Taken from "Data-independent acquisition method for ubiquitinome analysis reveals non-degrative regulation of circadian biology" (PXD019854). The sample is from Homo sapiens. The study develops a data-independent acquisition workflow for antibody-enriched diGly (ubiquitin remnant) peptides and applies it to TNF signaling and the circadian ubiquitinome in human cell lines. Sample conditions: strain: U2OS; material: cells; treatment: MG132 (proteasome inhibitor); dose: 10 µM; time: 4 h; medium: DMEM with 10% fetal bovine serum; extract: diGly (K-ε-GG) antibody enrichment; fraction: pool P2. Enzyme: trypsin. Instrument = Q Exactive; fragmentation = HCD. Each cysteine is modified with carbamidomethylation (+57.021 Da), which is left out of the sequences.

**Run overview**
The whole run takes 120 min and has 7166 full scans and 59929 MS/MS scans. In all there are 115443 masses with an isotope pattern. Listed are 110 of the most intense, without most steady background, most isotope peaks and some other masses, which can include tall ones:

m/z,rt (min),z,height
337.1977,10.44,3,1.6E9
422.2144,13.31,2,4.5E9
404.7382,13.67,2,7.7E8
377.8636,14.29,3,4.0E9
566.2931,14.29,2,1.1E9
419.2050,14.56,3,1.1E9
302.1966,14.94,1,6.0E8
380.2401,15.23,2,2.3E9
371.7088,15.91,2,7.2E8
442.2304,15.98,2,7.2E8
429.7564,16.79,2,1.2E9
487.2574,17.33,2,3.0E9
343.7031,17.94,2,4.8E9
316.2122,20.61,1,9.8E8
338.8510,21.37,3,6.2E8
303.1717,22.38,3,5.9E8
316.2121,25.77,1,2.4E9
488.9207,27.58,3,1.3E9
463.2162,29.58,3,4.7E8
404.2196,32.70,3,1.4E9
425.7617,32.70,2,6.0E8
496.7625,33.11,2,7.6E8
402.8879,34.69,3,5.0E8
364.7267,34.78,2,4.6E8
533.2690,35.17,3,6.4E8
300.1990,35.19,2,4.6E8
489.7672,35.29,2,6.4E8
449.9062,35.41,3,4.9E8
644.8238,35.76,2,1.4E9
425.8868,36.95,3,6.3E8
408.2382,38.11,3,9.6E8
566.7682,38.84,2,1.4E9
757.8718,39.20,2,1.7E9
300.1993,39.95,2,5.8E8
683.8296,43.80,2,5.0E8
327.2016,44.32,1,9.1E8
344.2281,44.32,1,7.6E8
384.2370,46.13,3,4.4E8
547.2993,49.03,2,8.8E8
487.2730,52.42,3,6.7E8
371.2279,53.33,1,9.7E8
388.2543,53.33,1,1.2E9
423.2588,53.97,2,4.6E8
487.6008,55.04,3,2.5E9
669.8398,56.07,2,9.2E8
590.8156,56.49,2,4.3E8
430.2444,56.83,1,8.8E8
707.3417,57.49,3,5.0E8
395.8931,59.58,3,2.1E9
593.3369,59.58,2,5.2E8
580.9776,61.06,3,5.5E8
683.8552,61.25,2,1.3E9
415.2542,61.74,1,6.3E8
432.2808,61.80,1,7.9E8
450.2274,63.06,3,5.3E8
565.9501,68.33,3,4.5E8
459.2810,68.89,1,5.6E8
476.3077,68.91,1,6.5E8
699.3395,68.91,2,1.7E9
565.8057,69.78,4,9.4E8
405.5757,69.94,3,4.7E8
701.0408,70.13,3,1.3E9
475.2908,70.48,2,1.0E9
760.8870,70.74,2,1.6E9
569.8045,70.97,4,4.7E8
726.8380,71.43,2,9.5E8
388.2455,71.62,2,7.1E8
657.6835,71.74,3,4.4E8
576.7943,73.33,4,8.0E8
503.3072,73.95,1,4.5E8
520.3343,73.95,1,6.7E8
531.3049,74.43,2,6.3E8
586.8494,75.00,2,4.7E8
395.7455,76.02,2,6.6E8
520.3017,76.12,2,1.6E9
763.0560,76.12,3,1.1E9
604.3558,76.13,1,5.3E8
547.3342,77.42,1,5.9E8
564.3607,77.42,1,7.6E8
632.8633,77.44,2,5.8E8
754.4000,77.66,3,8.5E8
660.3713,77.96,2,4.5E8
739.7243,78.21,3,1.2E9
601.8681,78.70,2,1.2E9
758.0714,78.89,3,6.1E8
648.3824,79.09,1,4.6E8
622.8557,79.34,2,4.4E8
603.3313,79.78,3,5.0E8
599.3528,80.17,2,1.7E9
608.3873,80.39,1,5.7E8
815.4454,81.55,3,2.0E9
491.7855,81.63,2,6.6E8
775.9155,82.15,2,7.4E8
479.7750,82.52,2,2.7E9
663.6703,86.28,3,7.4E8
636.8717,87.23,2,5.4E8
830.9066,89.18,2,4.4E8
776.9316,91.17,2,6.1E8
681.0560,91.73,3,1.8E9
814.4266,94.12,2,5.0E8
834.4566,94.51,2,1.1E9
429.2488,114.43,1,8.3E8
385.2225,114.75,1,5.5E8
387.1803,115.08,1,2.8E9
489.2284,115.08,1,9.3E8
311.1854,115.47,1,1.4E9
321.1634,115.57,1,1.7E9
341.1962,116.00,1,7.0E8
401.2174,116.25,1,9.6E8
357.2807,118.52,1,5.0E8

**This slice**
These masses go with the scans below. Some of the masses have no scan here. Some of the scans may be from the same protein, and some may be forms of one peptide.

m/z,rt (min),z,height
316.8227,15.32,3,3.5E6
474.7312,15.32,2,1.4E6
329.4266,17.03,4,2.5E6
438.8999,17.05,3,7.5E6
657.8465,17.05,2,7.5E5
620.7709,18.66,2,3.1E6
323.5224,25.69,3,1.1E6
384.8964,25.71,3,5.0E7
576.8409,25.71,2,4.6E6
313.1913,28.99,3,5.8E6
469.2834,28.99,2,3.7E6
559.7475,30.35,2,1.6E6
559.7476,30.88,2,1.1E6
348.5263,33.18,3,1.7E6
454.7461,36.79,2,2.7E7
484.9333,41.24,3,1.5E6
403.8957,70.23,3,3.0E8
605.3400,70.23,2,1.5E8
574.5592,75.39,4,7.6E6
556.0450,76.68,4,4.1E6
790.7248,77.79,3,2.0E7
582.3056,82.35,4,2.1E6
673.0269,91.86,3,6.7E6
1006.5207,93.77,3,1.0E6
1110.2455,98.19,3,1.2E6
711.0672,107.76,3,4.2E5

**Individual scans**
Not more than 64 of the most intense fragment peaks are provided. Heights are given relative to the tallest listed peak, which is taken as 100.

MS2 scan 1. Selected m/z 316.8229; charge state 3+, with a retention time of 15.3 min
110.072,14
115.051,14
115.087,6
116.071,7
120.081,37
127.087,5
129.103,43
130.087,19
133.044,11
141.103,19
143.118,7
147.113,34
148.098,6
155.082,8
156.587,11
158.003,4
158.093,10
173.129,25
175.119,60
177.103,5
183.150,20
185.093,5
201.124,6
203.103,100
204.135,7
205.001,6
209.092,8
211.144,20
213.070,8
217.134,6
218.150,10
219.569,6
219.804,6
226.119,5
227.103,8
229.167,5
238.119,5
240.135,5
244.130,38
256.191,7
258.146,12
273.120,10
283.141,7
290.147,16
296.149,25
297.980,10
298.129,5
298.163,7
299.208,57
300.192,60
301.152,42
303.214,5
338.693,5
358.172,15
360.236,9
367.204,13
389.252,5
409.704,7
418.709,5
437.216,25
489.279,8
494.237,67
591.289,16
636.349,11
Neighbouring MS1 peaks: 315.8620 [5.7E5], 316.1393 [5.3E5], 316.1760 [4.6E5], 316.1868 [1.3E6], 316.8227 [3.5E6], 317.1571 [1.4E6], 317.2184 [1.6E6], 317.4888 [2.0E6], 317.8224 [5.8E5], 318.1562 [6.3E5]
Explained peaks: 175.119 (y1 +R), 290.147 (y2 +D), 437.216 (y3 +F), 494.237 (y4 +G), 591.289 (y5 +P), 296.149 (y5++), 358.172 (b2 +K[+114.0429]D), 158.093 (y1-NH3), 273.120 (y2-NH3), 120.081 (Imm-F)
Matches:
1. K[+114.0429]DPGFDR 0.99
From: Phosphatidylinositol 4-kinase type 2-alpha (PI4K2A, Q9BTU6)

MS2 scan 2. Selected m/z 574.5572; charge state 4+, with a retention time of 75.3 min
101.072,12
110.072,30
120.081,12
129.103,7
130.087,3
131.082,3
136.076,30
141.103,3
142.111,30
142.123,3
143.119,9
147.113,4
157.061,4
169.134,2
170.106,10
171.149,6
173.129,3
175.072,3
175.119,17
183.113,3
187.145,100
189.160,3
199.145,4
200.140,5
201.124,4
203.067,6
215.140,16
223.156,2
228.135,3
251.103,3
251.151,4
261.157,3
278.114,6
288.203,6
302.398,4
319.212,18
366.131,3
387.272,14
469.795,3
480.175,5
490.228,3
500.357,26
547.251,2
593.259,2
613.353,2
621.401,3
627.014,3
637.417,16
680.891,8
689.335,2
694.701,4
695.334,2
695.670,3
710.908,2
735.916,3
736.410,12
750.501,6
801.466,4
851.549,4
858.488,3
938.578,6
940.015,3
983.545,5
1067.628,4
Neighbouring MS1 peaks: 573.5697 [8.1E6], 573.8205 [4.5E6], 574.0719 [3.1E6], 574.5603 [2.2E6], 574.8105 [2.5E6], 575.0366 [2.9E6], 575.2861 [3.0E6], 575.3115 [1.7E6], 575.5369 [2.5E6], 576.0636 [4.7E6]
Explained peaks: no ion series assigned
Matches: no confident match

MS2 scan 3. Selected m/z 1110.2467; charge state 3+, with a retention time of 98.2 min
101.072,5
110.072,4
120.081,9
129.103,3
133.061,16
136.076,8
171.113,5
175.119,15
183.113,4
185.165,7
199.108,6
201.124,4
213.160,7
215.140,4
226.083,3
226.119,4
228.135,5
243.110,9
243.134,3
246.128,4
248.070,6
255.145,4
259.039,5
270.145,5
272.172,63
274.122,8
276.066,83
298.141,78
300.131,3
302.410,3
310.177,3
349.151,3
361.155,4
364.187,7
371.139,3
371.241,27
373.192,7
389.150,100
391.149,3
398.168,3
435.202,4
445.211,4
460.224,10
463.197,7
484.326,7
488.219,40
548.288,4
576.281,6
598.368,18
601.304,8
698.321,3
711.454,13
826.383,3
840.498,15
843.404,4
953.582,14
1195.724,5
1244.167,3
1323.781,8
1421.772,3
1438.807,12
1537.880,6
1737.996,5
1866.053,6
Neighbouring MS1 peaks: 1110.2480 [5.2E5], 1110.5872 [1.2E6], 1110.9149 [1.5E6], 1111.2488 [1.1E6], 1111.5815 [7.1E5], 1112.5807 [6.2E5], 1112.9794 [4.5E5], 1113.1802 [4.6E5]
Explained peaks: 175.119 (y1 +R), 272.172 (y2 +P), 371.241 (y3 +V), 484.326 (y4 +I), 598.368 (y5 +N), 711.454 (y6 +L), 840.498 (y7 +E), 953.582 (y8 +L), 1195.724 (y9 +K[+114.0429]), 1323.781 (y10 +Q), 1438.807 (y11 +D), 1537.880 (y12 +V), 1737.996 (y14 +SL), 1866.053 (y16 +GA), 276.066 (b2 +DC), 389.150 (b3 +L), 488.219 (b4 +V), 601.304 (b5 +L), 843.404 (b7 +NQ), 255.145 (y2-NH3), 1421.772 (y11-NH3), 371.139 (b3-H2O), 698.321 (b6-NH3), 826.383 (b7-NH3), 248.070 (a2), 361.155 (a3), 460.224 (a4), 183.113 (internal LS-H2O), 185.165 (internal LV-CO), 201.124 (internal LS), 213.160 (internal LV), 215.140 (internal LE-CO), 228.135 (internal LN), 243.110 (internal NQ), 243.134 (internal LE), 246.128 (internal CL-CO), 274.122 (internal CL), 300.131 (internal NQG), 349.151 (internal QGY), 364.187 (internal YLS), 373.192 (internal CLV), 463.197 (internal NQGY), 101.072 (Imm-Q), 136.076 (Imm-Y)
Matches:
1. DCLVLNQGYLSEAGASLVDQK[+114.0429]LELNIVPR 0.99
From: Phosphatidylinositol 4-kinase type 2-alpha (PI4K2A, Q9BTU6)

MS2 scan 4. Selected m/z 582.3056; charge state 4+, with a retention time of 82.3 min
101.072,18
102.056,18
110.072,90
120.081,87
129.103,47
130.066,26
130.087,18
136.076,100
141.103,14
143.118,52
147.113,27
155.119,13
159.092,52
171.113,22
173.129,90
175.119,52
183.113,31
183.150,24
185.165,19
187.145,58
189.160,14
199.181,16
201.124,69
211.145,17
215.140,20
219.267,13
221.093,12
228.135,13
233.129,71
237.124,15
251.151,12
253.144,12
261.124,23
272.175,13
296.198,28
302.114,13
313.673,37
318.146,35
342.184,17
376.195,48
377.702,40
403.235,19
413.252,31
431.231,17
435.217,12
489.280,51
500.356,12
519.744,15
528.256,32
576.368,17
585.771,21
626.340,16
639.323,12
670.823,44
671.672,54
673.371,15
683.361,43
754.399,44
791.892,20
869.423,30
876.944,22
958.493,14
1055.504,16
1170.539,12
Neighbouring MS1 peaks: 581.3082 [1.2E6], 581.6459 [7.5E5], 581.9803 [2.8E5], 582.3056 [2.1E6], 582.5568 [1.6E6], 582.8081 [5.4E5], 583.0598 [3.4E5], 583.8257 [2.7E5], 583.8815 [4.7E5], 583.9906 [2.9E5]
Explained peaks: 175.119 (y1 +R), 376.195 (y3 +SN), 489.280 (y4 +L), 626.340 (y5 +H), 313.673 (y5++), 683.361 (y6 +G), 342.184 (y6++), 754.399 (y7 +A), 377.702 (y7++), 869.423 (y8 +D), 435.217 (y8++), 1055.504 (y9 +W), 528.256 (y9++), 1170.539 (y10 +D), 585.771 (y10++), 670.823 (y12++ +GL), 791.892 (y13++ +K[+114.0429]), 876.944 (y15++ +GL), 639.323 (y16+++ +Y), 671.672 (y17+++ +P), 201.124 (b2 +LS), 519.744 (y9-NH3++), 183.113 (b2-H2O), 296.198 (b3-H2O), 173.129 (a2), 143.118 (internal GL-CO), 171.113 (internal GL), 183.150 (internal LP-CO), 211.145 (internal LP), 221.093 (internal YG), 233.129 (internal PY-CO), 251.151 (internal HL), 261.124 (internal PY), 302.114 (internal DW), 318.146 (internal PYG), 413.252 (internal GLK[+114.0429]), 431.231 (internal LPYG), 673.371 (internal PYGLK[+114.0429]), 110.072 (Imm-H), 136.076 (Imm-Y), 159.092 (Imm-W)
Matches:
1. LSLPYGLK[+114.0429]GLDWDAGHLSNR 0.99
From: PHD finger protein 1 (PHF1, O43189)

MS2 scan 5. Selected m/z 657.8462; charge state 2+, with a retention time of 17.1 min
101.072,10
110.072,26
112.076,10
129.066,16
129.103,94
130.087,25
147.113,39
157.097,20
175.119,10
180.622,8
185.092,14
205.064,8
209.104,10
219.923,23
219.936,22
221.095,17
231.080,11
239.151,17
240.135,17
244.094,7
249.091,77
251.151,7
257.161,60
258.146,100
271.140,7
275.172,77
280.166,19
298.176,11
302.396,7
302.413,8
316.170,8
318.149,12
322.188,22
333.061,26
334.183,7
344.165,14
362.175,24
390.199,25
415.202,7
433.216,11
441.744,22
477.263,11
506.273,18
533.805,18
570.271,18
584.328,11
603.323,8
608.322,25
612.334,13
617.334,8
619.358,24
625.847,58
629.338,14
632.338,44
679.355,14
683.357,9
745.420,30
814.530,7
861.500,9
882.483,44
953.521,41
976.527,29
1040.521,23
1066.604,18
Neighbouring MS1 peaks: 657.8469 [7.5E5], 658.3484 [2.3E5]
Explained peaks: 147.113 (y1 +K), 275.172 (y2 +Q), 390.199 (y3 +D), 632.338 (y4 +K[+114.0429]), 745.420 (y5 +I), 882.483 (y6 +H), 441.744 (y6++), 953.521 (y7 +A), 477.263 (y7++), 1066.604 (y8 +L), 533.805 (y8++), 584.328 (y9++ +T), 249.091 (b2 +M[+15.9949]T), 362.175 (b3 +L), 433.216 (b4 +A), 570.271 (b5 +H), 683.357 (b6 +I), 1040.521 (b8 +K[+114.0429]D), 129.103 (y1-H2O), 130.087 (y1-NH3), 257.161 (y2-H2O), 258.146 (y2-NH3), 185.092 (b2-CH4SO), 231.080 (b2-H2O), 298.176 (b3-CH4SO), 344.165 (b3-H2O), 415.202 (b4-H2O), 506.273 (b5-CH4SO), 619.358 (b6-CH4SO), 861.500 (b7-CH4SO), 976.527 (b8-CH4SO), 221.095 (a2), 334.183 (a3), 625.847 (precursor-CH4SO++), 209.104 (internal AH), 244.094 (internal DQ), 251.151 (internal HI), 322.188 (internal LAH), 101.072 (Imm-Q), 110.072 (Imm-H)
Matches:
1. M[+15.9949]TLAHIK[+114.0429]DQK 0.99
From: MHC class I polypeptide-related sequence A (MICA, Q29983)

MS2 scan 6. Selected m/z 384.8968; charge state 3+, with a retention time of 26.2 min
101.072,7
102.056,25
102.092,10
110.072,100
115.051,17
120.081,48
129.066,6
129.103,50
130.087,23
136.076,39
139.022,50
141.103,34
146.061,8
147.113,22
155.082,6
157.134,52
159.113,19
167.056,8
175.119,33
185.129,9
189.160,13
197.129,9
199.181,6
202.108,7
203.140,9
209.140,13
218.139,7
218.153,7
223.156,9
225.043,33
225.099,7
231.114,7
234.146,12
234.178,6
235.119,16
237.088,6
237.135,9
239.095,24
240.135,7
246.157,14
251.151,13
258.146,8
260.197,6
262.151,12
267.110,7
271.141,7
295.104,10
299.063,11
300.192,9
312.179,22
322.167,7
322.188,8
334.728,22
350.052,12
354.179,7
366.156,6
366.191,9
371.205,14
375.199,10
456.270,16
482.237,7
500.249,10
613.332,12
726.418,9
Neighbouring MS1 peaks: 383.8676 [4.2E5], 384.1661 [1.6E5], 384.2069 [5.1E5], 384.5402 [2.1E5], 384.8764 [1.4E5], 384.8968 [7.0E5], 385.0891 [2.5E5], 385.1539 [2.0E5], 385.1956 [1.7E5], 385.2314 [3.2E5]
Explained peaks: 147.113 (y1 +K), 234.146 (y2 +S), 371.205 (y3 +H), 500.249 (y4 +E), 613.332 (y5 +L), 726.418 (y6 +L), 185.129 (b2 +AI), 129.103 (y1-H2O), 130.087 (y1-NH3), 354.179 (y3-NH3), 482.237 (y4-H2O), 157.134 (a2), 102.056 (Imm-E), 110.072 (Imm-H)
Matches:
1. AIK[+114.0429]LLEHSK 0.99
From: BAG family molecular chaperone regulator 2 (BAG2, O95816)

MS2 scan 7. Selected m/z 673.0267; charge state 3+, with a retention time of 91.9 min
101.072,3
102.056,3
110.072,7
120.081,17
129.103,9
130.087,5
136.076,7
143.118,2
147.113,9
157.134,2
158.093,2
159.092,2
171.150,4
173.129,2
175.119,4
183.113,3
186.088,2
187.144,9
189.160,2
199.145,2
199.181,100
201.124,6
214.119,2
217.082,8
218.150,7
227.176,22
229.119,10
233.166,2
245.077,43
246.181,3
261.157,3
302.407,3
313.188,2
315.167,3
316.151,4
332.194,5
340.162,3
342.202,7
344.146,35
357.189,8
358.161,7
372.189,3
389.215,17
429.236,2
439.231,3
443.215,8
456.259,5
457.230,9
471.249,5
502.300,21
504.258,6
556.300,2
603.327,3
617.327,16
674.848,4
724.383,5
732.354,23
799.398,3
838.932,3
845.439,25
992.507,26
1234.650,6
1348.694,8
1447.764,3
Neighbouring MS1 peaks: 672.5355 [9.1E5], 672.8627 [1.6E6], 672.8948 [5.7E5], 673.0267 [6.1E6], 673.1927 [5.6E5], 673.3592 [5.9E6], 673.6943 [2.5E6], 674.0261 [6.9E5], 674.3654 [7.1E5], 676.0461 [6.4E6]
Explained peaks: 147.113 (y1 +K), 218.150 (y2 +A), 332.194 (y3 +N), 389.215 (y4 +G), 502.300 (y5 +L), 617.327 (y6 +D), 732.354 (y7 +D), 845.439 (y8 +L), 992.507 (y9 +F), 1234.650 (y10 +K[+114.0429]), 1348.694 (y11 +N), 674.848 (y11++), 1447.764 (y12 +V), 724.383 (y12++), 227.176 (b2 +II), 342.202 (b3 +D), 471.249 (b4 +E), 129.103 (y1-H2O), 130.087 (y1-NH3), 201.124 (y2-NH3), 315.167 (y3-NH3), 372.189 (y4-NH3), 199.181 (a2), 158.093 (internal NA-CO), 171.150 (internal VV-CO), 186.088 (internal NA), 199.145 (internal VV), 214.119 (internal VN), 217.082 (internal DE-CO), 229.119 (internal ID), 245.077 (internal DE), 313.188 (internal VVN), 344.146 (internal DEV), 357.189 (internal NK[+114.0429]), 358.161 (internal IDE), 443.215 (internal DEVV), 456.259 (internal VNK[+114.0429]), 457.230 (internal IDEV), 504.258 (internal NK[+114.0429]F), 603.327 (internal VNK[+114.0429]F), 102.056 (Imm-E), 120.081 (Imm-F)
Matches:
1. IIDEVVNK[+114.0429]FLDDLGNAK 0.99
From: BAG family molecular chaperone regulator 2 (BAG2, O95816)

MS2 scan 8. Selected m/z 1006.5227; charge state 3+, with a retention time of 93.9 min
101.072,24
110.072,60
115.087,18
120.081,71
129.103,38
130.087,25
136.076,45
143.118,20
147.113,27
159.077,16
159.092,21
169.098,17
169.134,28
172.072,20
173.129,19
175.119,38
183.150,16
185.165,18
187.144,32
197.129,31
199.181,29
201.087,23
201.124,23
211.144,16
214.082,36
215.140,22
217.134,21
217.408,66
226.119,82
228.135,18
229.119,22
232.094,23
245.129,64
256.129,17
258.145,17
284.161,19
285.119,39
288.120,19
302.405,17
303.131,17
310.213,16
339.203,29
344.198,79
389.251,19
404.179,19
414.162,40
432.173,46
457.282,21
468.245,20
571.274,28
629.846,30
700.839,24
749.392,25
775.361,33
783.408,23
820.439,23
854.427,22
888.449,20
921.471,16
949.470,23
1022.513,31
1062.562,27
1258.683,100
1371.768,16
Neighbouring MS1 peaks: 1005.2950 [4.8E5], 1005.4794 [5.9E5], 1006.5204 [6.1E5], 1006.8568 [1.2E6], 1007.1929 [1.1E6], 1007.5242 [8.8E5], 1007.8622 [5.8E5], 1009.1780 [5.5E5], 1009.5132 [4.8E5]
Explained peaks: 147.113 (y1 +K), 389.251 (y2 +K[+114.0429]), 749.392 (y5 +SSW), 820.439 (y6 +A), 949.470 (y7 +E), 1062.562 (y8 +L), 1258.683 (y10 +PV), 629.846 (y10++), 1371.768 (y11 +L), 232.094 (b3 +SGS), 303.131 (b4 +A), 432.173 (b5 +E), 775.361 (b8 +PFV), 888.449 (b9 +L), 129.103 (y1-H2O), 130.087 (y1-NH3), 214.082 (b3-H2O), 285.119 (b4-H2O), 414.162 (b5-H2O), 404.179 (a5), 256.129 (internal PAS), 288.120 (internal SAE), 310.213 (internal VLP), 344.198 (internal PFV), 457.282 (internal PFVL), 571.274 (internal PASSVE), 120.081 (Imm-F), 159.092 (Imm-W)
Matches:
1. SGSAEPFVLPASSVESTLPVLEASSWK[+114.0429]K 0.90
From: F-box only protein 34 (FBXO34, Q9NWN3)

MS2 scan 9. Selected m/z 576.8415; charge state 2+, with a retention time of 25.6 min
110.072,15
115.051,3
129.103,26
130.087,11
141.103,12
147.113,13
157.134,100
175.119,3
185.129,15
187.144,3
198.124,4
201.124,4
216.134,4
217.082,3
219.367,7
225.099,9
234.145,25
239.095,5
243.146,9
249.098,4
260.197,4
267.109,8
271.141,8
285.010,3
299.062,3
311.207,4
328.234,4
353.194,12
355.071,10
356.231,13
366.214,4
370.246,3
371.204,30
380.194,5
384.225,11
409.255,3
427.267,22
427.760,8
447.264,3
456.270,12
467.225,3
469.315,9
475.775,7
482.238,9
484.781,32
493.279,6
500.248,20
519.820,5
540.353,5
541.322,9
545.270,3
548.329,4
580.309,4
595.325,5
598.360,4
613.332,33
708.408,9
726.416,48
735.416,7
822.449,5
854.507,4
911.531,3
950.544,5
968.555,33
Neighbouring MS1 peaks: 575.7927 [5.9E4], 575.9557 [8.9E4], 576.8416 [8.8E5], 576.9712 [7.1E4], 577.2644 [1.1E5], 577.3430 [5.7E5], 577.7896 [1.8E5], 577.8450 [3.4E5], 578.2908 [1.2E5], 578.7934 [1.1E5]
The same neutral mass as scan 6, at another charge. The peaks in common include that scan's b2, y1, y2, y3, y4, y5 and y6.
Explained peaks: 147.113 (y1 +K), 234.145 (y2 +S), 371.204 (y3 +H), 500.248 (y4 +E), 613.332 (y5 +L), 726.416 (y6 +L), 968.555 (y7 +K[+114.0429]), 484.781 (y7++), 541.322 (y8++ +I), 185.129 (b2 +AI), 427.267 (b3 +K[+114.0429]), 540.353 (b4 +L), 129.103 (y1-H2O), 130.087 (y1-NH3), 216.134 (y2-H2O), 353.194 (y3-H2O), 482.238 (y4-H2O), 595.325 (y5-H2O), 708.408 (y6-H2O), 950.544 (y7-H2O), 475.775 (y7-H2O++), 409.255 (b3-H2O), 157.134 (a2), 225.099 (internal HS), 249.098 (internal EH-H2O), 267.109 (internal EH), 328.234 (internal IK[+114.0429]-CO), 356.231 (internal IK[+114.0429]), 380.194 (internal LEH), 467.225 (internal LEHS), 469.315 (internal IK[+114.0429]L), 493.279 (internal LLEH), 598.360 (internal K[+114.0429]LLE), 110.072 (Imm-H)
Matches:
1. AIK[+114.0429]LLEHSK 0.99
From: BAG family molecular chaperone regulator 2 (BAG2, O95816)

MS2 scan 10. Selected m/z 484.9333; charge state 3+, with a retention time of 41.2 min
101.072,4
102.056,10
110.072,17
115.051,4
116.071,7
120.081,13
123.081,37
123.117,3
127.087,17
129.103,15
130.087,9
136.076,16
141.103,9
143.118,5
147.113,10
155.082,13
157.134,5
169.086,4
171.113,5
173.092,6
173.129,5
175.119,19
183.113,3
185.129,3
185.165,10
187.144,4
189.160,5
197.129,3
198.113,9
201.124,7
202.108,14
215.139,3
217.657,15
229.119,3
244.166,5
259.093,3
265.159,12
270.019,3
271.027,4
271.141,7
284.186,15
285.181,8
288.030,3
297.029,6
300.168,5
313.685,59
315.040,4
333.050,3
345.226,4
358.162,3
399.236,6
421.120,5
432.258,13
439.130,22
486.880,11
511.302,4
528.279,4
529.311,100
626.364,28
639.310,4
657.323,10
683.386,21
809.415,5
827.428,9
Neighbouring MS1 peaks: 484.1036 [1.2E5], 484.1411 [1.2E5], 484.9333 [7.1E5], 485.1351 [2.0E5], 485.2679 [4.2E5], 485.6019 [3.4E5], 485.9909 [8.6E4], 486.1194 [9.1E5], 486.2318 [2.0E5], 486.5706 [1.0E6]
Explained peaks: 175.119 (y1 +R), 345.226 (y3 +AV), 432.258 (y4 +S), 529.311 (y5 +P), 265.159 (y5++), 626.364 (y6 +P), 313.685 (y6++), 683.386 (y7 +G), 300.168 (b2 +GK[+114.0429]), 399.236 (b3 +V), 528.279 (b4 +E), 657.323 (b5 +E), 827.428 (b7 +LG), 511.302 (y5-H2O), 639.310 (b5-H2O), 809.415 (b7-H2O), 127.087 (internal GP-CO), 143.118 (internal LG-CO), 155.082 (internal GP), 171.113 (internal LG), 201.124 (internal VE-CO), 229.119 (internal VE), 259.093 (internal EE), 358.162 (internal VEE), 102.056 (Imm-E)
Matches:
1. GK[+114.0429]VEELGPPSAVR 0.99
From: PHD finger protein 1 (PHF1, O43189)

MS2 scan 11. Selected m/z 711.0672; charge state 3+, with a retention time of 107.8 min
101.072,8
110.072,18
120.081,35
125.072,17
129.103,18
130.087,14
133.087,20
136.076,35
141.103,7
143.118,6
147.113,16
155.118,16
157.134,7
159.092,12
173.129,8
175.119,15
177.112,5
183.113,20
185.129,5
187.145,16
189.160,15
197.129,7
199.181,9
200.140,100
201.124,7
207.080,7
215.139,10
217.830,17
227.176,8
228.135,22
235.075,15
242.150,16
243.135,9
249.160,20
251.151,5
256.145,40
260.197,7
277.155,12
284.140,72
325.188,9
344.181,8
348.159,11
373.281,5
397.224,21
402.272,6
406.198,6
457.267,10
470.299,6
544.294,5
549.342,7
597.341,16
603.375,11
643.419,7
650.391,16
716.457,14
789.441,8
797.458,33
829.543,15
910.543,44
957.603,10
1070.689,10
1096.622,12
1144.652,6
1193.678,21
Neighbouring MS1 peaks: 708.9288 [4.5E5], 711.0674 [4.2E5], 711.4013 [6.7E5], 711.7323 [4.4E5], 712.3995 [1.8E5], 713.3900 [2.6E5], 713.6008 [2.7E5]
Explained peaks: 147.113 (y1 +K), 260.197 (y2 +I), 373.281 (y3 +L), 187.145 (y3++), 603.375 (y5 +TE), 716.457 (y6 +I), 829.543 (y7 +I), 957.603 (y8 +Q), 1070.689 (y9 +L), 235.075 (b2 +M[+15.9949]S), 348.159 (b3 +L), 129.103 (y1-H2O), 130.087 (y1-NH3), 470.299 (y8-H2O++), 207.080 (a2), 101.072 (Imm-Q)
Matches:
1. M[+15.9949]SLENDK[+114.0429]ILQIITELIK 0.90
From: ATP-dependent RNA helicase DHX29 (DHX29, Q7Z478)

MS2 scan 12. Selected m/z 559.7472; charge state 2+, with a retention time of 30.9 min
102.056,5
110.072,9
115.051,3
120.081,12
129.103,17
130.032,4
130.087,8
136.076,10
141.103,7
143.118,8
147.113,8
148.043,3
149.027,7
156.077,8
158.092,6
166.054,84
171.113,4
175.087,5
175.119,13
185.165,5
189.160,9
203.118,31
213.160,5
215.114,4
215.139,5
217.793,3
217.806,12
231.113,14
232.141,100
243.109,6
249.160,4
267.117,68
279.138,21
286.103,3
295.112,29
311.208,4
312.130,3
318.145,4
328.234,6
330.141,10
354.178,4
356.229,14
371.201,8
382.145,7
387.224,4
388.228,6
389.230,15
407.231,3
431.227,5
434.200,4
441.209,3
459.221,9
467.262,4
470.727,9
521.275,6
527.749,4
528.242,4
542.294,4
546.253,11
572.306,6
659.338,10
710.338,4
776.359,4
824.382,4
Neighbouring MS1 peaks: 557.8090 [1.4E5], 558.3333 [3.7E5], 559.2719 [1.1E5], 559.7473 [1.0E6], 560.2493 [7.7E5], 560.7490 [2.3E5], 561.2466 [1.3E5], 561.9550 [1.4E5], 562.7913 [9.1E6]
Explained peaks: 166.054 (y1 +M[+15.9949]), 279.138 (y2 +I), 521.275 (y3 +K[+114.0429]), 824.382 (y6 +SSE), 295.112 (b2 +M[+15.9949]F), 382.145 (b3 +S), 148.043 (y1-H2O), 215.139 (y2-CH4SO), 231.113 (b2-CH4SO), 318.145 (b3-CH4SO), 776.359 (b6-CH4SO), 267.117 (a2), 527.749 (precursor-CH4SO++), 441.209 (internal SEK[+114.0429]-H2O), 459.221 (internal SEK[+114.0429]), 546.253 (internal SSEK[+114.0429]), 572.306 (internal SEK[+114.0429]I), 102.056 (Imm-E), 120.081 (Imm-F)
Matches:
1. M[+15.9949]FSSEK[+114.0429]IM[+15.9949] 0.99
From: Transmembrane protein 87B (TMEM87B, Q96K49)

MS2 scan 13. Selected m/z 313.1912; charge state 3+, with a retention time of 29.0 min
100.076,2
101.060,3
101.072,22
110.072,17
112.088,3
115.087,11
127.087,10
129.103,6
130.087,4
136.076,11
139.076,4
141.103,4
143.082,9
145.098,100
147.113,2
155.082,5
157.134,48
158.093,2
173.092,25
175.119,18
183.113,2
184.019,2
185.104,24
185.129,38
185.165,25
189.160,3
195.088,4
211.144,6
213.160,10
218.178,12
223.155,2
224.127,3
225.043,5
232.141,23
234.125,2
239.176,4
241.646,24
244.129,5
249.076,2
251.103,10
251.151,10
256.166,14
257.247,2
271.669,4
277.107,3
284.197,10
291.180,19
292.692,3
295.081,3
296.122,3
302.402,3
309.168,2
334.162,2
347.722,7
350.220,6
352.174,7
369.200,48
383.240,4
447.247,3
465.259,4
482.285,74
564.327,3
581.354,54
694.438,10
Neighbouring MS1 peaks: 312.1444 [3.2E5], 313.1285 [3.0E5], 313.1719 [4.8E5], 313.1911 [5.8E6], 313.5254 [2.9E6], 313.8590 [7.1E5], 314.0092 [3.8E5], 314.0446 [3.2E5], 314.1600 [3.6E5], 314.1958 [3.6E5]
Explained peaks: 175.119 (y1 +R), 232.141 (y2 +G), 369.200 (y3 +H), 185.104 (y3++), 482.285 (y4 +L), 241.646 (y4++), 581.354 (y5 +V), 291.180 (y5++), 694.438 (y6 +L), 347.722 (y6++), 383.240 (y7++ +A), 173.092 (b2 +TA), 244.129 (b3 +A), 158.093 (y1-NH3), 352.174 (y3-NH3), 465.259 (y4-NH3), 564.327 (y5-NH3), 155.082 (b2-H2O), 145.098 (a2), 115.087 (internal AA-CO), 143.082 (internal AA), 157.134 (internal AL-CO), 185.129 (internal AL), 185.165 (internal LV-CO), 195.088 (internal HG), 213.160 (internal LV), 223.155 (internal LH-CO), 251.151 (internal LH), 256.166 (internal AAL), 284.197 (internal ALV), 350.220 (internal VLH), 110.072 (Imm-H), 112.088 (Imm-R-NH3)
Matches:
1. TAALVLHGR 0.99
From: Protein FAM114A2 (FAM114A2, Q9NRY5)

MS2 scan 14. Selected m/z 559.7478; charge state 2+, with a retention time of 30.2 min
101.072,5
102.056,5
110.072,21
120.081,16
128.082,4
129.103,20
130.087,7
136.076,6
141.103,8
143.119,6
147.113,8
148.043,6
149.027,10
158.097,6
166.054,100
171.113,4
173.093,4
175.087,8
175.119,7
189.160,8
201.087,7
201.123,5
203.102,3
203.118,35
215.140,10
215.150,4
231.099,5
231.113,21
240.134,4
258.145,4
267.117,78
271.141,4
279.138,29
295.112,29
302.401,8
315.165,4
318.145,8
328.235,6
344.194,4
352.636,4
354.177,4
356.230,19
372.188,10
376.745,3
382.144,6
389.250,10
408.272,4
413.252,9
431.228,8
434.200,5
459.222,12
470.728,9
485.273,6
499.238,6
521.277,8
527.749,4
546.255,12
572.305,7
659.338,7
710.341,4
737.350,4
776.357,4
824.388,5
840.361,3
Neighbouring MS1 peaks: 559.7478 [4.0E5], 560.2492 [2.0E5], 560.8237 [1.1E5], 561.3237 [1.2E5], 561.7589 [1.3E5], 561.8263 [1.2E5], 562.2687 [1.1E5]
Same precursor as scan 12. Shared peaks include that scan's b2, b3, y1, y2, y3 and y6.
Explained peaks: 166.054 (y1 +M[+15.9949]), 279.138 (y2 +I), 521.277 (y3 +K[+114.0429]), 737.350 (y5 +SE), 824.388 (y6 +S), 295.112 (b2 +M[+15.9949]F), 382.144 (b3 +S), 840.361 (b6 +SEK[+114.0429]), 148.043 (y1-H2O), 215.140 (y2-CH4SO), 231.113 (b2-CH4SO), 318.145 (b3-CH4SO), 776.357 (b6-CH4SO), 267.117 (a2), 527.749 (precursor-CH4SO++), 459.222 (internal SEK[+114.0429]), 485.273 (internal EK[+114.0429]I), 546.255 (internal SSEK[+114.0429]), 572.305 (internal SEK[+114.0429]I), 102.056 (Imm-E), 120.081 (Imm-F)
Matches:
1. M[+15.9949]FSSEK[+114.0429]IM[+15.9949] 0.99
From: Transmembrane protein 87B (TMEM87B, Q96K49)

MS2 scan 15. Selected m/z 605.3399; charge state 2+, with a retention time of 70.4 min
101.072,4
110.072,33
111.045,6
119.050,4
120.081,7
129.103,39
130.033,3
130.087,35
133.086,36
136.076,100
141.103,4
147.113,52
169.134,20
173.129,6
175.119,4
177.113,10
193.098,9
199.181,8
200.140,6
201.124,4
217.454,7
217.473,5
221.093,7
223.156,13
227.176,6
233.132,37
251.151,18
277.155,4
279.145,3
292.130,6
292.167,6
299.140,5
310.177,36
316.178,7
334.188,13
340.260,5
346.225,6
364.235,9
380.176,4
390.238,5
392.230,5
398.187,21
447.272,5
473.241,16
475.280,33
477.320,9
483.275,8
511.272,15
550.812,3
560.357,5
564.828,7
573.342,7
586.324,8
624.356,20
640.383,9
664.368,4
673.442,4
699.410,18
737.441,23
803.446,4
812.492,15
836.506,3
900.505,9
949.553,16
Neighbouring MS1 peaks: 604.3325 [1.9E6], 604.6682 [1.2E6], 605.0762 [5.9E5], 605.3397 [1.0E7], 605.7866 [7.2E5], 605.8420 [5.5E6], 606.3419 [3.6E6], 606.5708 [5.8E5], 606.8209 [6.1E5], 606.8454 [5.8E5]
Explained peaks: 147.113 (y1 +K), 310.177 (y2 +Y), 473.241 (y3 +Y), 586.324 (y4 +L), 699.410 (y5 +L), 812.492 (y6 +I), 949.553 (y7 +H), 475.280 (y7++), 398.187 (b3 +M[+15.9949]IH), 511.272 (b4 +I), 624.356 (b5 +L), 737.441 (b6 +L), 900.505 (b7 +Y), 129.103 (y1-H2O), 130.087 (y1-NH3), 292.167 (y2-H2O), 334.188 (b3-CH4SO), 380.176 (b3-H2O), 447.272 (b4-CH4SO), 560.357 (b5-CH4SO), 673.442 (b6-CH4SO), 836.506 (b7-CH4SO), 233.132 (a2), 483.275 (a4), 573.342 (precursor-CH4SO++), 199.181 (internal IL-CO), 223.156 (internal IH-CO), 227.176 (internal IL), 251.151 (internal IH), 277.155 (internal LY), 340.260 (internal ILL), 364.235 (internal IHI), 390.238 (internal LLY), 477.320 (internal IHIL), 110.072 (Imm-H), 136.076 (Imm-Y)
Matches:
1. M[+15.9949]IHILLYYK 0.99
From: 26S proteasome non-ATPase regulatory subunit 10 (PSMD10, O75832)

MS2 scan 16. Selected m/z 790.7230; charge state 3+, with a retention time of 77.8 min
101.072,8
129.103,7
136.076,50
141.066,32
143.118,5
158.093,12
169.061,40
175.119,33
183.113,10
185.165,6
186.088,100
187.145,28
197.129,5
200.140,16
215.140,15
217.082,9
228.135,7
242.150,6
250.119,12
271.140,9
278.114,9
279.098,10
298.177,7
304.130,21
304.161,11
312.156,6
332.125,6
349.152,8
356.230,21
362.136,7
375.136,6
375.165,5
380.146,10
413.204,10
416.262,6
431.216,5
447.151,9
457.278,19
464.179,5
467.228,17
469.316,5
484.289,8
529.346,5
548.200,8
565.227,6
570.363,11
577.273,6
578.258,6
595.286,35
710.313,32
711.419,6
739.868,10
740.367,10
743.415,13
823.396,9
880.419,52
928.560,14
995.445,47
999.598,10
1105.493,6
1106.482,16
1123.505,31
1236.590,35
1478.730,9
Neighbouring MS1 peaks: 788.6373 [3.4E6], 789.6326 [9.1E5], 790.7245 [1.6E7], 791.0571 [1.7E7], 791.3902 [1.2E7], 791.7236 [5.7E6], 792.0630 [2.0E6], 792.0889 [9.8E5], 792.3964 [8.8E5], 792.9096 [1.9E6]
Explained peaks: 175.119 (y1 +R), 304.161 (y2 +E), 467.228 (y3 +Y), 595.286 (y4 +Q), 710.313 (y5 +D), 823.396 (y6 +L), 880.419 (y7 +G), 995.445 (y8 +D), 1123.505 (y9 +Q), 1236.590 (y10 +L), 1478.730 (y11 +K[+114.0429]), 739.868 (y11++), 186.088 (b2 +AN), 349.152 (b3 +Y), 464.179 (b4 +D), 565.227 (b5 +T), 577.273 (y4-H2O), 578.258 (y4-NH3), 1105.493 (y9-H2O), 1106.482 (y9-NH3), 169.061 (b2-NH3), 332.125 (b3-NH3), 447.151 (b4-NH3), 548.200 (b5-NH3), 158.093 (a2), 187.145 (internal TL-CO), 197.129 (internal TL-H2O), 215.140 (internal TL), 217.082 (internal DT), 242.150 (internal LQ), 250.119 (internal NY-CO), 278.114 (internal NY), 279.098 (internal YD), 356.230 (internal LK[+114.0429]), 362.136 (internal YDT-H2O), 380.146 (internal YDT), 431.216 (internal DTLT), 457.278 (internal TLK[+114.0429]), 469.316 (internal LK[+114.0429]L), 484.289 (internal K[+114.0429]LQ), 570.363 (internal LTLK[+114.0429]), 101.072 (Imm-Q), 136.076 (Imm-Y), 740.367 (y11++ isotope)
Matches:
1. ANYDTLTLK[+114.0429]LQDGLDQYER 0.99
From: Armadillo-like helical domain-containing protein 3 (ARMH3, Q5T2E6)

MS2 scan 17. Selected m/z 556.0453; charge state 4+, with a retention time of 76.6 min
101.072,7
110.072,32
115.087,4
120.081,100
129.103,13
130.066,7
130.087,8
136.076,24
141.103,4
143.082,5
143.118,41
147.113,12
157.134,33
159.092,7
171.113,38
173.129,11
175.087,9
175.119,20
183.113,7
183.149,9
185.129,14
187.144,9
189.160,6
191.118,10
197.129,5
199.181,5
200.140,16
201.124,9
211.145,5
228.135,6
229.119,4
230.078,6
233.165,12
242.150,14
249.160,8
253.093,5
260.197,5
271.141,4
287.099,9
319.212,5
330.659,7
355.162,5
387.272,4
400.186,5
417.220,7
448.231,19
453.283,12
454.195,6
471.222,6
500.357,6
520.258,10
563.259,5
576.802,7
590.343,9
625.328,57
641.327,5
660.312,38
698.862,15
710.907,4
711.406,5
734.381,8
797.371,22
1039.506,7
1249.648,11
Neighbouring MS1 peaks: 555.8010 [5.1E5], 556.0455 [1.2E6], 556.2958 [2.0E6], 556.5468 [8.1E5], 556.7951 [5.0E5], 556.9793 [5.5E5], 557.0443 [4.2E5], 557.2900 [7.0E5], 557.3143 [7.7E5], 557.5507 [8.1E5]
Explained peaks: 175.119 (y1 +R), 448.231 (y3 +SW), 563.259 (y4 +D), 660.312 (y5 +P), 330.659 (y5++), 797.371 (y6 +H), 1039.506 (y7 +K[+114.0429]), 520.258 (y7++), 576.802 (y8++ +L), 1249.648 (y9 +P), 625.328 (y9++), 417.220 (y9+++), 698.862 (y10++ +F), 734.381 (y11++ +A), 171.113 (b2 +VA), 242.150 (b3 +A), 641.327 (b7), 143.118 (a2), 115.087 (internal AA-CO), 143.082 (internal AA), 157.134 (internal AI-CO), 183.149 (internal PL-CO), 185.129 (internal AI), 201.124 (internal ID-CO), 211.145 (internal PL), 229.119 (internal ID), 230.078 (internal DN), 287.099 (internal DNG), 400.186 (internal IDNG), 453.283 (internal PLK[+114.0429]), 590.343 (internal PLK[+114.0429]H), 110.072 (Imm-H), 120.081 (Imm-F), 159.092 (Imm-W)
Matches:
1. VAAIDNGLAFPLK[+114.0429]HPDSWR 0.99
From: Phosphatidylinositol 4-kinase type 2-alpha (PI4K2A, Q9BTU6)

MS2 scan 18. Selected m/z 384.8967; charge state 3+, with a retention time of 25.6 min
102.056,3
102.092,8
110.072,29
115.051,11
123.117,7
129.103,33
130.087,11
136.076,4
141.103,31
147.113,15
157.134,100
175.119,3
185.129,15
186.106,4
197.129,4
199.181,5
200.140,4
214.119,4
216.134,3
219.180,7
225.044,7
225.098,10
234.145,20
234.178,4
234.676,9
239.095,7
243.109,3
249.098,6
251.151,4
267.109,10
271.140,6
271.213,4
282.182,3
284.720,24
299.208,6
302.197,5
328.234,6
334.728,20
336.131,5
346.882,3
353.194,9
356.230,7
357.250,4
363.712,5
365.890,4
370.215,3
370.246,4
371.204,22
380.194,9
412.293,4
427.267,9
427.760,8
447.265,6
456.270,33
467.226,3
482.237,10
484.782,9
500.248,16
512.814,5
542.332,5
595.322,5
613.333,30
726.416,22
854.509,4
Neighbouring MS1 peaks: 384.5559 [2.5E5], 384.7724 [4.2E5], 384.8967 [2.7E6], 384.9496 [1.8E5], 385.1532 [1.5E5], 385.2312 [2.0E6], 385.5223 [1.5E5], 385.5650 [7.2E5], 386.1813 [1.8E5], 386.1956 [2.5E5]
The same neutral mass as scan 9, in a different charge state and at about the same time. The peaks in common include that scan's b3, y1, y2, y3, y4, y5, y6 and y7++.
Explained peaks: 147.113 (y1 +K), 234.145 (y2 +S), 371.204 (y3 +H), 186.106 (y3++), 500.248 (y4 +E), 613.333 (y5 +L), 726.416 (y6 +L), 363.712 (y6++), 484.782 (y7++ +K[+114.0429]), 185.129 (b2 +AI), 427.267 (b3 +K[+114.0429]), 129.103 (y1-H2O), 130.087 (y1-NH3), 216.134 (y2-H2O), 353.194 (y3-H2O), 482.237 (y4-H2O), 595.322 (y5-H2O), 157.134 (a2), 225.098 (internal HS), 249.098 (internal EH-H2O), 267.109 (internal EH), 328.234 (internal IK[+114.0429]-CO), 356.230 (internal IK[+114.0429]), 380.194 (internal LEH), 467.226 (internal LEHS), 102.056 (Imm-E), 110.072 (Imm-H)
Matches:
1. AIK[+114.0429]LLEHSK 0.99
From: BAG family molecular chaperone regulator 2 (BAG2, O95816)

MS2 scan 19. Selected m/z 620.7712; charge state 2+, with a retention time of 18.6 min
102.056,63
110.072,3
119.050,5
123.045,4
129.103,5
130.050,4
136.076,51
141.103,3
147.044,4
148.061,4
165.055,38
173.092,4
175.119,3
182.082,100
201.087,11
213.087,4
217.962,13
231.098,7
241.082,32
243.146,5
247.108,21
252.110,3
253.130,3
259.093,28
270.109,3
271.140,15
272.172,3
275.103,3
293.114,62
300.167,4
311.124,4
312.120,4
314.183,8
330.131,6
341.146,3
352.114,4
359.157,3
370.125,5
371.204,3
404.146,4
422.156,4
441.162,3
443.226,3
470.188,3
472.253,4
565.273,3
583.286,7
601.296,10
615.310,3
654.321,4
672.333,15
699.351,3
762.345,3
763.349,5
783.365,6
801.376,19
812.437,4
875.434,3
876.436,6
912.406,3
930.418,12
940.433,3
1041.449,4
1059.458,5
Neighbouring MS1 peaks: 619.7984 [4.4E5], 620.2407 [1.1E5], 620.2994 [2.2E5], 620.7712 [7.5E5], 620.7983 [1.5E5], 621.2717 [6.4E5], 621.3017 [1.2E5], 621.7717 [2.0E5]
Explained peaks: 182.082 (y1 +Y), 311.124 (y2 +E), 314.183 (b2 +AK[+114.0429]), 371.204 (b3 +G), 472.253 (b4 +T), 601.296 (b5 +E), 672.333 (b6 +A), 801.376 (b7 +E), 930.418 (b8 +E), 1059.458 (b9 +E), 293.114 (y2-H2O), 422.156 (y3-H2O), 583.286 (b5-H2O), 654.321 (b6-H2O), 783.365 (b7-H2O), 912.406 (b8-H2O), 1041.449 (b9-H2O), 173.092 (internal EA-CO), 201.087 (internal EA), 213.087 (internal TE-H2O), 231.098 (internal TE), 241.082 (internal EE-H2O), 259.093 (internal EE), 272.172 (internal K[+114.0429]G-CO), 300.167 (internal K[+114.0429]G), 312.120 (internal EAE-H2O), 330.131 (internal EAE), 359.157 (internal GTEA), 102.056 (Imm-E), 136.076 (Imm-Y)
Matches:
1. AK[+114.0429]GTEAEEEY 0.99
From: F-box only protein 34 (FBXO34, Q9NWN3)

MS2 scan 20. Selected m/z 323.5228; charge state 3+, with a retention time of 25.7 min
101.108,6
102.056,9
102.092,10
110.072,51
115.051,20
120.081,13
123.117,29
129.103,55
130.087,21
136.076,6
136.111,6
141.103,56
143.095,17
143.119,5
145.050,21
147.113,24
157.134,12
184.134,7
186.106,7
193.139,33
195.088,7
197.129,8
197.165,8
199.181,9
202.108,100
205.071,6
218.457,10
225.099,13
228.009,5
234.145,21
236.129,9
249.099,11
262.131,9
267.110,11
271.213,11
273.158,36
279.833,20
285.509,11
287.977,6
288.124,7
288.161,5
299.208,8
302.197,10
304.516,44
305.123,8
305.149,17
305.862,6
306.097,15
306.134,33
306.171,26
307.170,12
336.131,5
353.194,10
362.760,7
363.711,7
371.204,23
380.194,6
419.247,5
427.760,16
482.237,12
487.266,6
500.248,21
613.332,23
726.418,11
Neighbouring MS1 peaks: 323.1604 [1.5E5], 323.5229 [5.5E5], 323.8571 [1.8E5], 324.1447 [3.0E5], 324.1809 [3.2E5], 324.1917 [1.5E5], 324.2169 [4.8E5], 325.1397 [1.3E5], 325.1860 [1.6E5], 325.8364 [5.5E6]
Relative to scan 18, the neutral mass is about 184.12 Da lighter. The two peak together, so the shorter may have broken off the longer in the ion source. Shared peaks include that scan's y1, y2, y3, y3++, y4, y5, y6 and y6++.
Explained peaks: 147.113 (y1 +K), 234.145 (y2 +S), 371.204 (y3 +H), 186.106 (y3++), 500.248 (y4 +E), 613.332 (y5 +L), 307.170 (y5++), 726.418 (y6 +L), 363.711 (y6++), 129.103 (y1-H2O), 130.087 (y1-NH3), 353.194 (y3-H2O), 482.237 (y4-H2O), 380.194 (internal LEH), 101.108 (Imm-K), 102.056 (Imm-E), 110.072 (Imm-H)
Matches:
1. K[+114.0429]LLEHSK 0.99
From: BAG family molecular chaperone regulator 2 (BAG2, O95816)

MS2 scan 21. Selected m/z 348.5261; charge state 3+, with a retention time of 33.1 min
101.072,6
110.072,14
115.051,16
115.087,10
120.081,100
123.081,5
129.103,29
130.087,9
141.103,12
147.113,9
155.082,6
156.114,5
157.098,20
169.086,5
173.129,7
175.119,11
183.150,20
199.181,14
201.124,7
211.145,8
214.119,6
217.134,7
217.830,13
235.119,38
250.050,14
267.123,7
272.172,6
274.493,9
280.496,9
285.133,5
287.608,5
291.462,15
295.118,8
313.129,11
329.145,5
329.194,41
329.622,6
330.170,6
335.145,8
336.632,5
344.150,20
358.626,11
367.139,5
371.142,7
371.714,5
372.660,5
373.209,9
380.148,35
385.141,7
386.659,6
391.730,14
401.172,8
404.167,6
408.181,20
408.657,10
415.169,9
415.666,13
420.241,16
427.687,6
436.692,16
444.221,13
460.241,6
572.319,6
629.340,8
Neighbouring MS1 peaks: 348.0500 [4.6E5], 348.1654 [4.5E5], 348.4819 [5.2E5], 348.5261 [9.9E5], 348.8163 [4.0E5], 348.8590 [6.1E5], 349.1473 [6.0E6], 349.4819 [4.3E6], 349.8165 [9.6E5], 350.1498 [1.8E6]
Explained peaks: 175.119 (y1 +R), 272.172 (y2 +P), 329.194 (y3 +G), 444.221 (y4 +D), 217.134 (a2), 120.081 (Imm-F)
Matches:
1. FPLK[+114.0429]DGPR 0.60
From: THAP domain-containing protein 8 (THAP8, Q8NA92), if the peptide is right

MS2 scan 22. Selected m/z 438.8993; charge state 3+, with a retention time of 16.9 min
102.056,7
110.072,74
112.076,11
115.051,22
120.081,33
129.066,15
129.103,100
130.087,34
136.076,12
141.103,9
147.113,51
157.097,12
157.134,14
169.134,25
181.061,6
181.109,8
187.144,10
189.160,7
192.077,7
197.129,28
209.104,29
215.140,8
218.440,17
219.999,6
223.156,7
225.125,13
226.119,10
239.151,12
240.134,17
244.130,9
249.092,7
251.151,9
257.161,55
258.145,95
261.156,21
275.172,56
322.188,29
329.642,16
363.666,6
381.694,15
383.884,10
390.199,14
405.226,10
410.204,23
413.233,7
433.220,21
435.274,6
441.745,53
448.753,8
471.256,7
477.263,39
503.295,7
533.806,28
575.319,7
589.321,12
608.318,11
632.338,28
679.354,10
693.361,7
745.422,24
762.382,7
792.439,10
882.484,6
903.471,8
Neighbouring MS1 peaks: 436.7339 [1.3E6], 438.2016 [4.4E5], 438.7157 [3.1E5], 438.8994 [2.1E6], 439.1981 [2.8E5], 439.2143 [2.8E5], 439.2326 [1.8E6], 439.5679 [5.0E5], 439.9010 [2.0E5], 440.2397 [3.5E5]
Same neutral mass as scan 5, in a different charge state and at about the same time. Recurring here: that scan's y2, y3, y4, y5, y6, y6++, y7++ and y8++.
Explained peaks: 147.113 (y1 +K), 275.172 (y2 +Q), 390.199 (y3 +D), 632.338 (y4 +K[+114.0429]), 745.422 (y5 +I), 882.484 (y6 +H), 441.745 (y6++), 477.263 (y7++ +A), 533.806 (y8++ +L), 249.092 (b2 +M[+15.9949]T), 129.103 (y1-H2O), 130.087 (y1-NH3), 257.161 (y2-H2O), 258.145 (y2-NH3), 575.319 (y9-H2O++), 433.220 (precursor-NH3+++), 181.109 (internal AH-CO), 187.144 (internal TL-CO), 197.129 (internal TL-H2O), 209.104 (internal AH), 215.140 (internal TL), 223.156 (internal HI-CO), 251.151 (internal HI), 322.188 (internal LAH), 435.274 (internal LAHI), 471.256 (internal IK[+114.0429]D), 608.318 (internal HIK[+114.0429]D), 110.072 (Imm-H)
Matches:
1. M[+15.9949]TLAHIK[+114.0429]DQK 0.99
From: MHC class I polypeptide-related sequence A (MICA, Q29983)

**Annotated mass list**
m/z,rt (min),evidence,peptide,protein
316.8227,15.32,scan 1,K[+114.0429]DPGFDR,PI4K2A
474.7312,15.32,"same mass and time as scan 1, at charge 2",K[+114.0429]DPGFDR,PI4K2A
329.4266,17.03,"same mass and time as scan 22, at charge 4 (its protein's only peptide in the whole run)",M[+15.9949]TLAHIK[+114.0429]DQK,MICA (rests on one peptide)
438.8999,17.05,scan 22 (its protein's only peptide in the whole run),M[+15.9949]TLAHIK[+114.0429]DQK,MICA (rests on one peptide)
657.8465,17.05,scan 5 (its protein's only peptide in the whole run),M[+15.9949]TLAHIK[+114.0429]DQK,MICA (rests on one peptide)
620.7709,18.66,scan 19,AK[+114.0429]GTEAEEEY,FBXO34
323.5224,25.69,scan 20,K[+114.0429]LLEHSK,BAG2
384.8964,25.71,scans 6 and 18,AIK[+114.0429]LLEHSK,BAG2
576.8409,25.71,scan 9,AIK[+114.0429]LLEHSK,BAG2
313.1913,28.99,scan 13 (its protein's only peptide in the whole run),TAALVLHGR,FAM114A2 (rests on one peptide)
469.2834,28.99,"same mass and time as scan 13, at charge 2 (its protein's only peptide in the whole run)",TAALVLHGR,FAM114A2 (rests on one peptide)
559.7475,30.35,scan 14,M[+15.9949]FSSEK[+114.0429]IM[+15.9949],TMEM87B
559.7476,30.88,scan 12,M[+15.9949]FSSEK[+114.0429]IM[+15.9949],TMEM87B
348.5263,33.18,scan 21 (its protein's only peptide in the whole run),FPLK[+114.0429]DGPR (uncertain),"THAP8, if the peptide is right (rests on one peptide)"
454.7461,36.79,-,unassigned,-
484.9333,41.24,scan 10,GK[+114.0429]VEELGPPSAVR,PHF1
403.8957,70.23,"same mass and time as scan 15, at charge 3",M[+15.9949]IHILLYYK,PSMD10
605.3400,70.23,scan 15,M[+15.9949]IHILLYYK,PSMD10
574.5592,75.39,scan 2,unassigned,-
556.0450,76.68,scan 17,VAAIDNGLAFPLK[+114.0429]HPDSWR,PI4K2A
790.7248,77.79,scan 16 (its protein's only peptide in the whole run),ANYDTLTLK[+114.0429]LQDGLDQYER,ARMH3 (rests on one peptide)
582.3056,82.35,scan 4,LSLPYGLK[+114.0429]GLDWDAGHLSNR,PHF1
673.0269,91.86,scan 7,IIDEVVNK[+114.0429]FLDDLGNAK,BAG2
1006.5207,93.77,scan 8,SGSAEPFVLPASSVESTLPVLEASSWK[+114.0429]K,FBXO34
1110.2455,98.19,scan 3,DCLVLNQGYLSEAGASLVDQK[+114.0429]LELNIVPR,PI4K2A
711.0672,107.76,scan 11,M[+15.9949]SLENDK[+114.0429]ILQIITELIK,DHX29

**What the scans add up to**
- Scans 1, 3 and 17: 3 peptides of Phosphatidylinositol 4-kinase type 2-alpha (PI4K2A, Q9BTU6). These scans cover residues 182-210, 342-360 and 407-413 of its 479 residues.
- Scans 4 and 10: 2 peptides of PHD finger protein 1 (PHF1, O43189). These scans cover residues 165-184 and 382-394 of its 567 residues.
- Scans 6, 7, 9, 18 and 20: 3 peptides of BAG family molecular chaperone regulator 2 (BAG2, O95816). These scans cover residues 116-132 and 187-195 of its 211 residues.
- Scans 8 and 19: 2 peptides of F-box only protein 34 (FBXO34, Q9NWN3). These scans cover residues 525-552 and 702-711 of its 711 residues.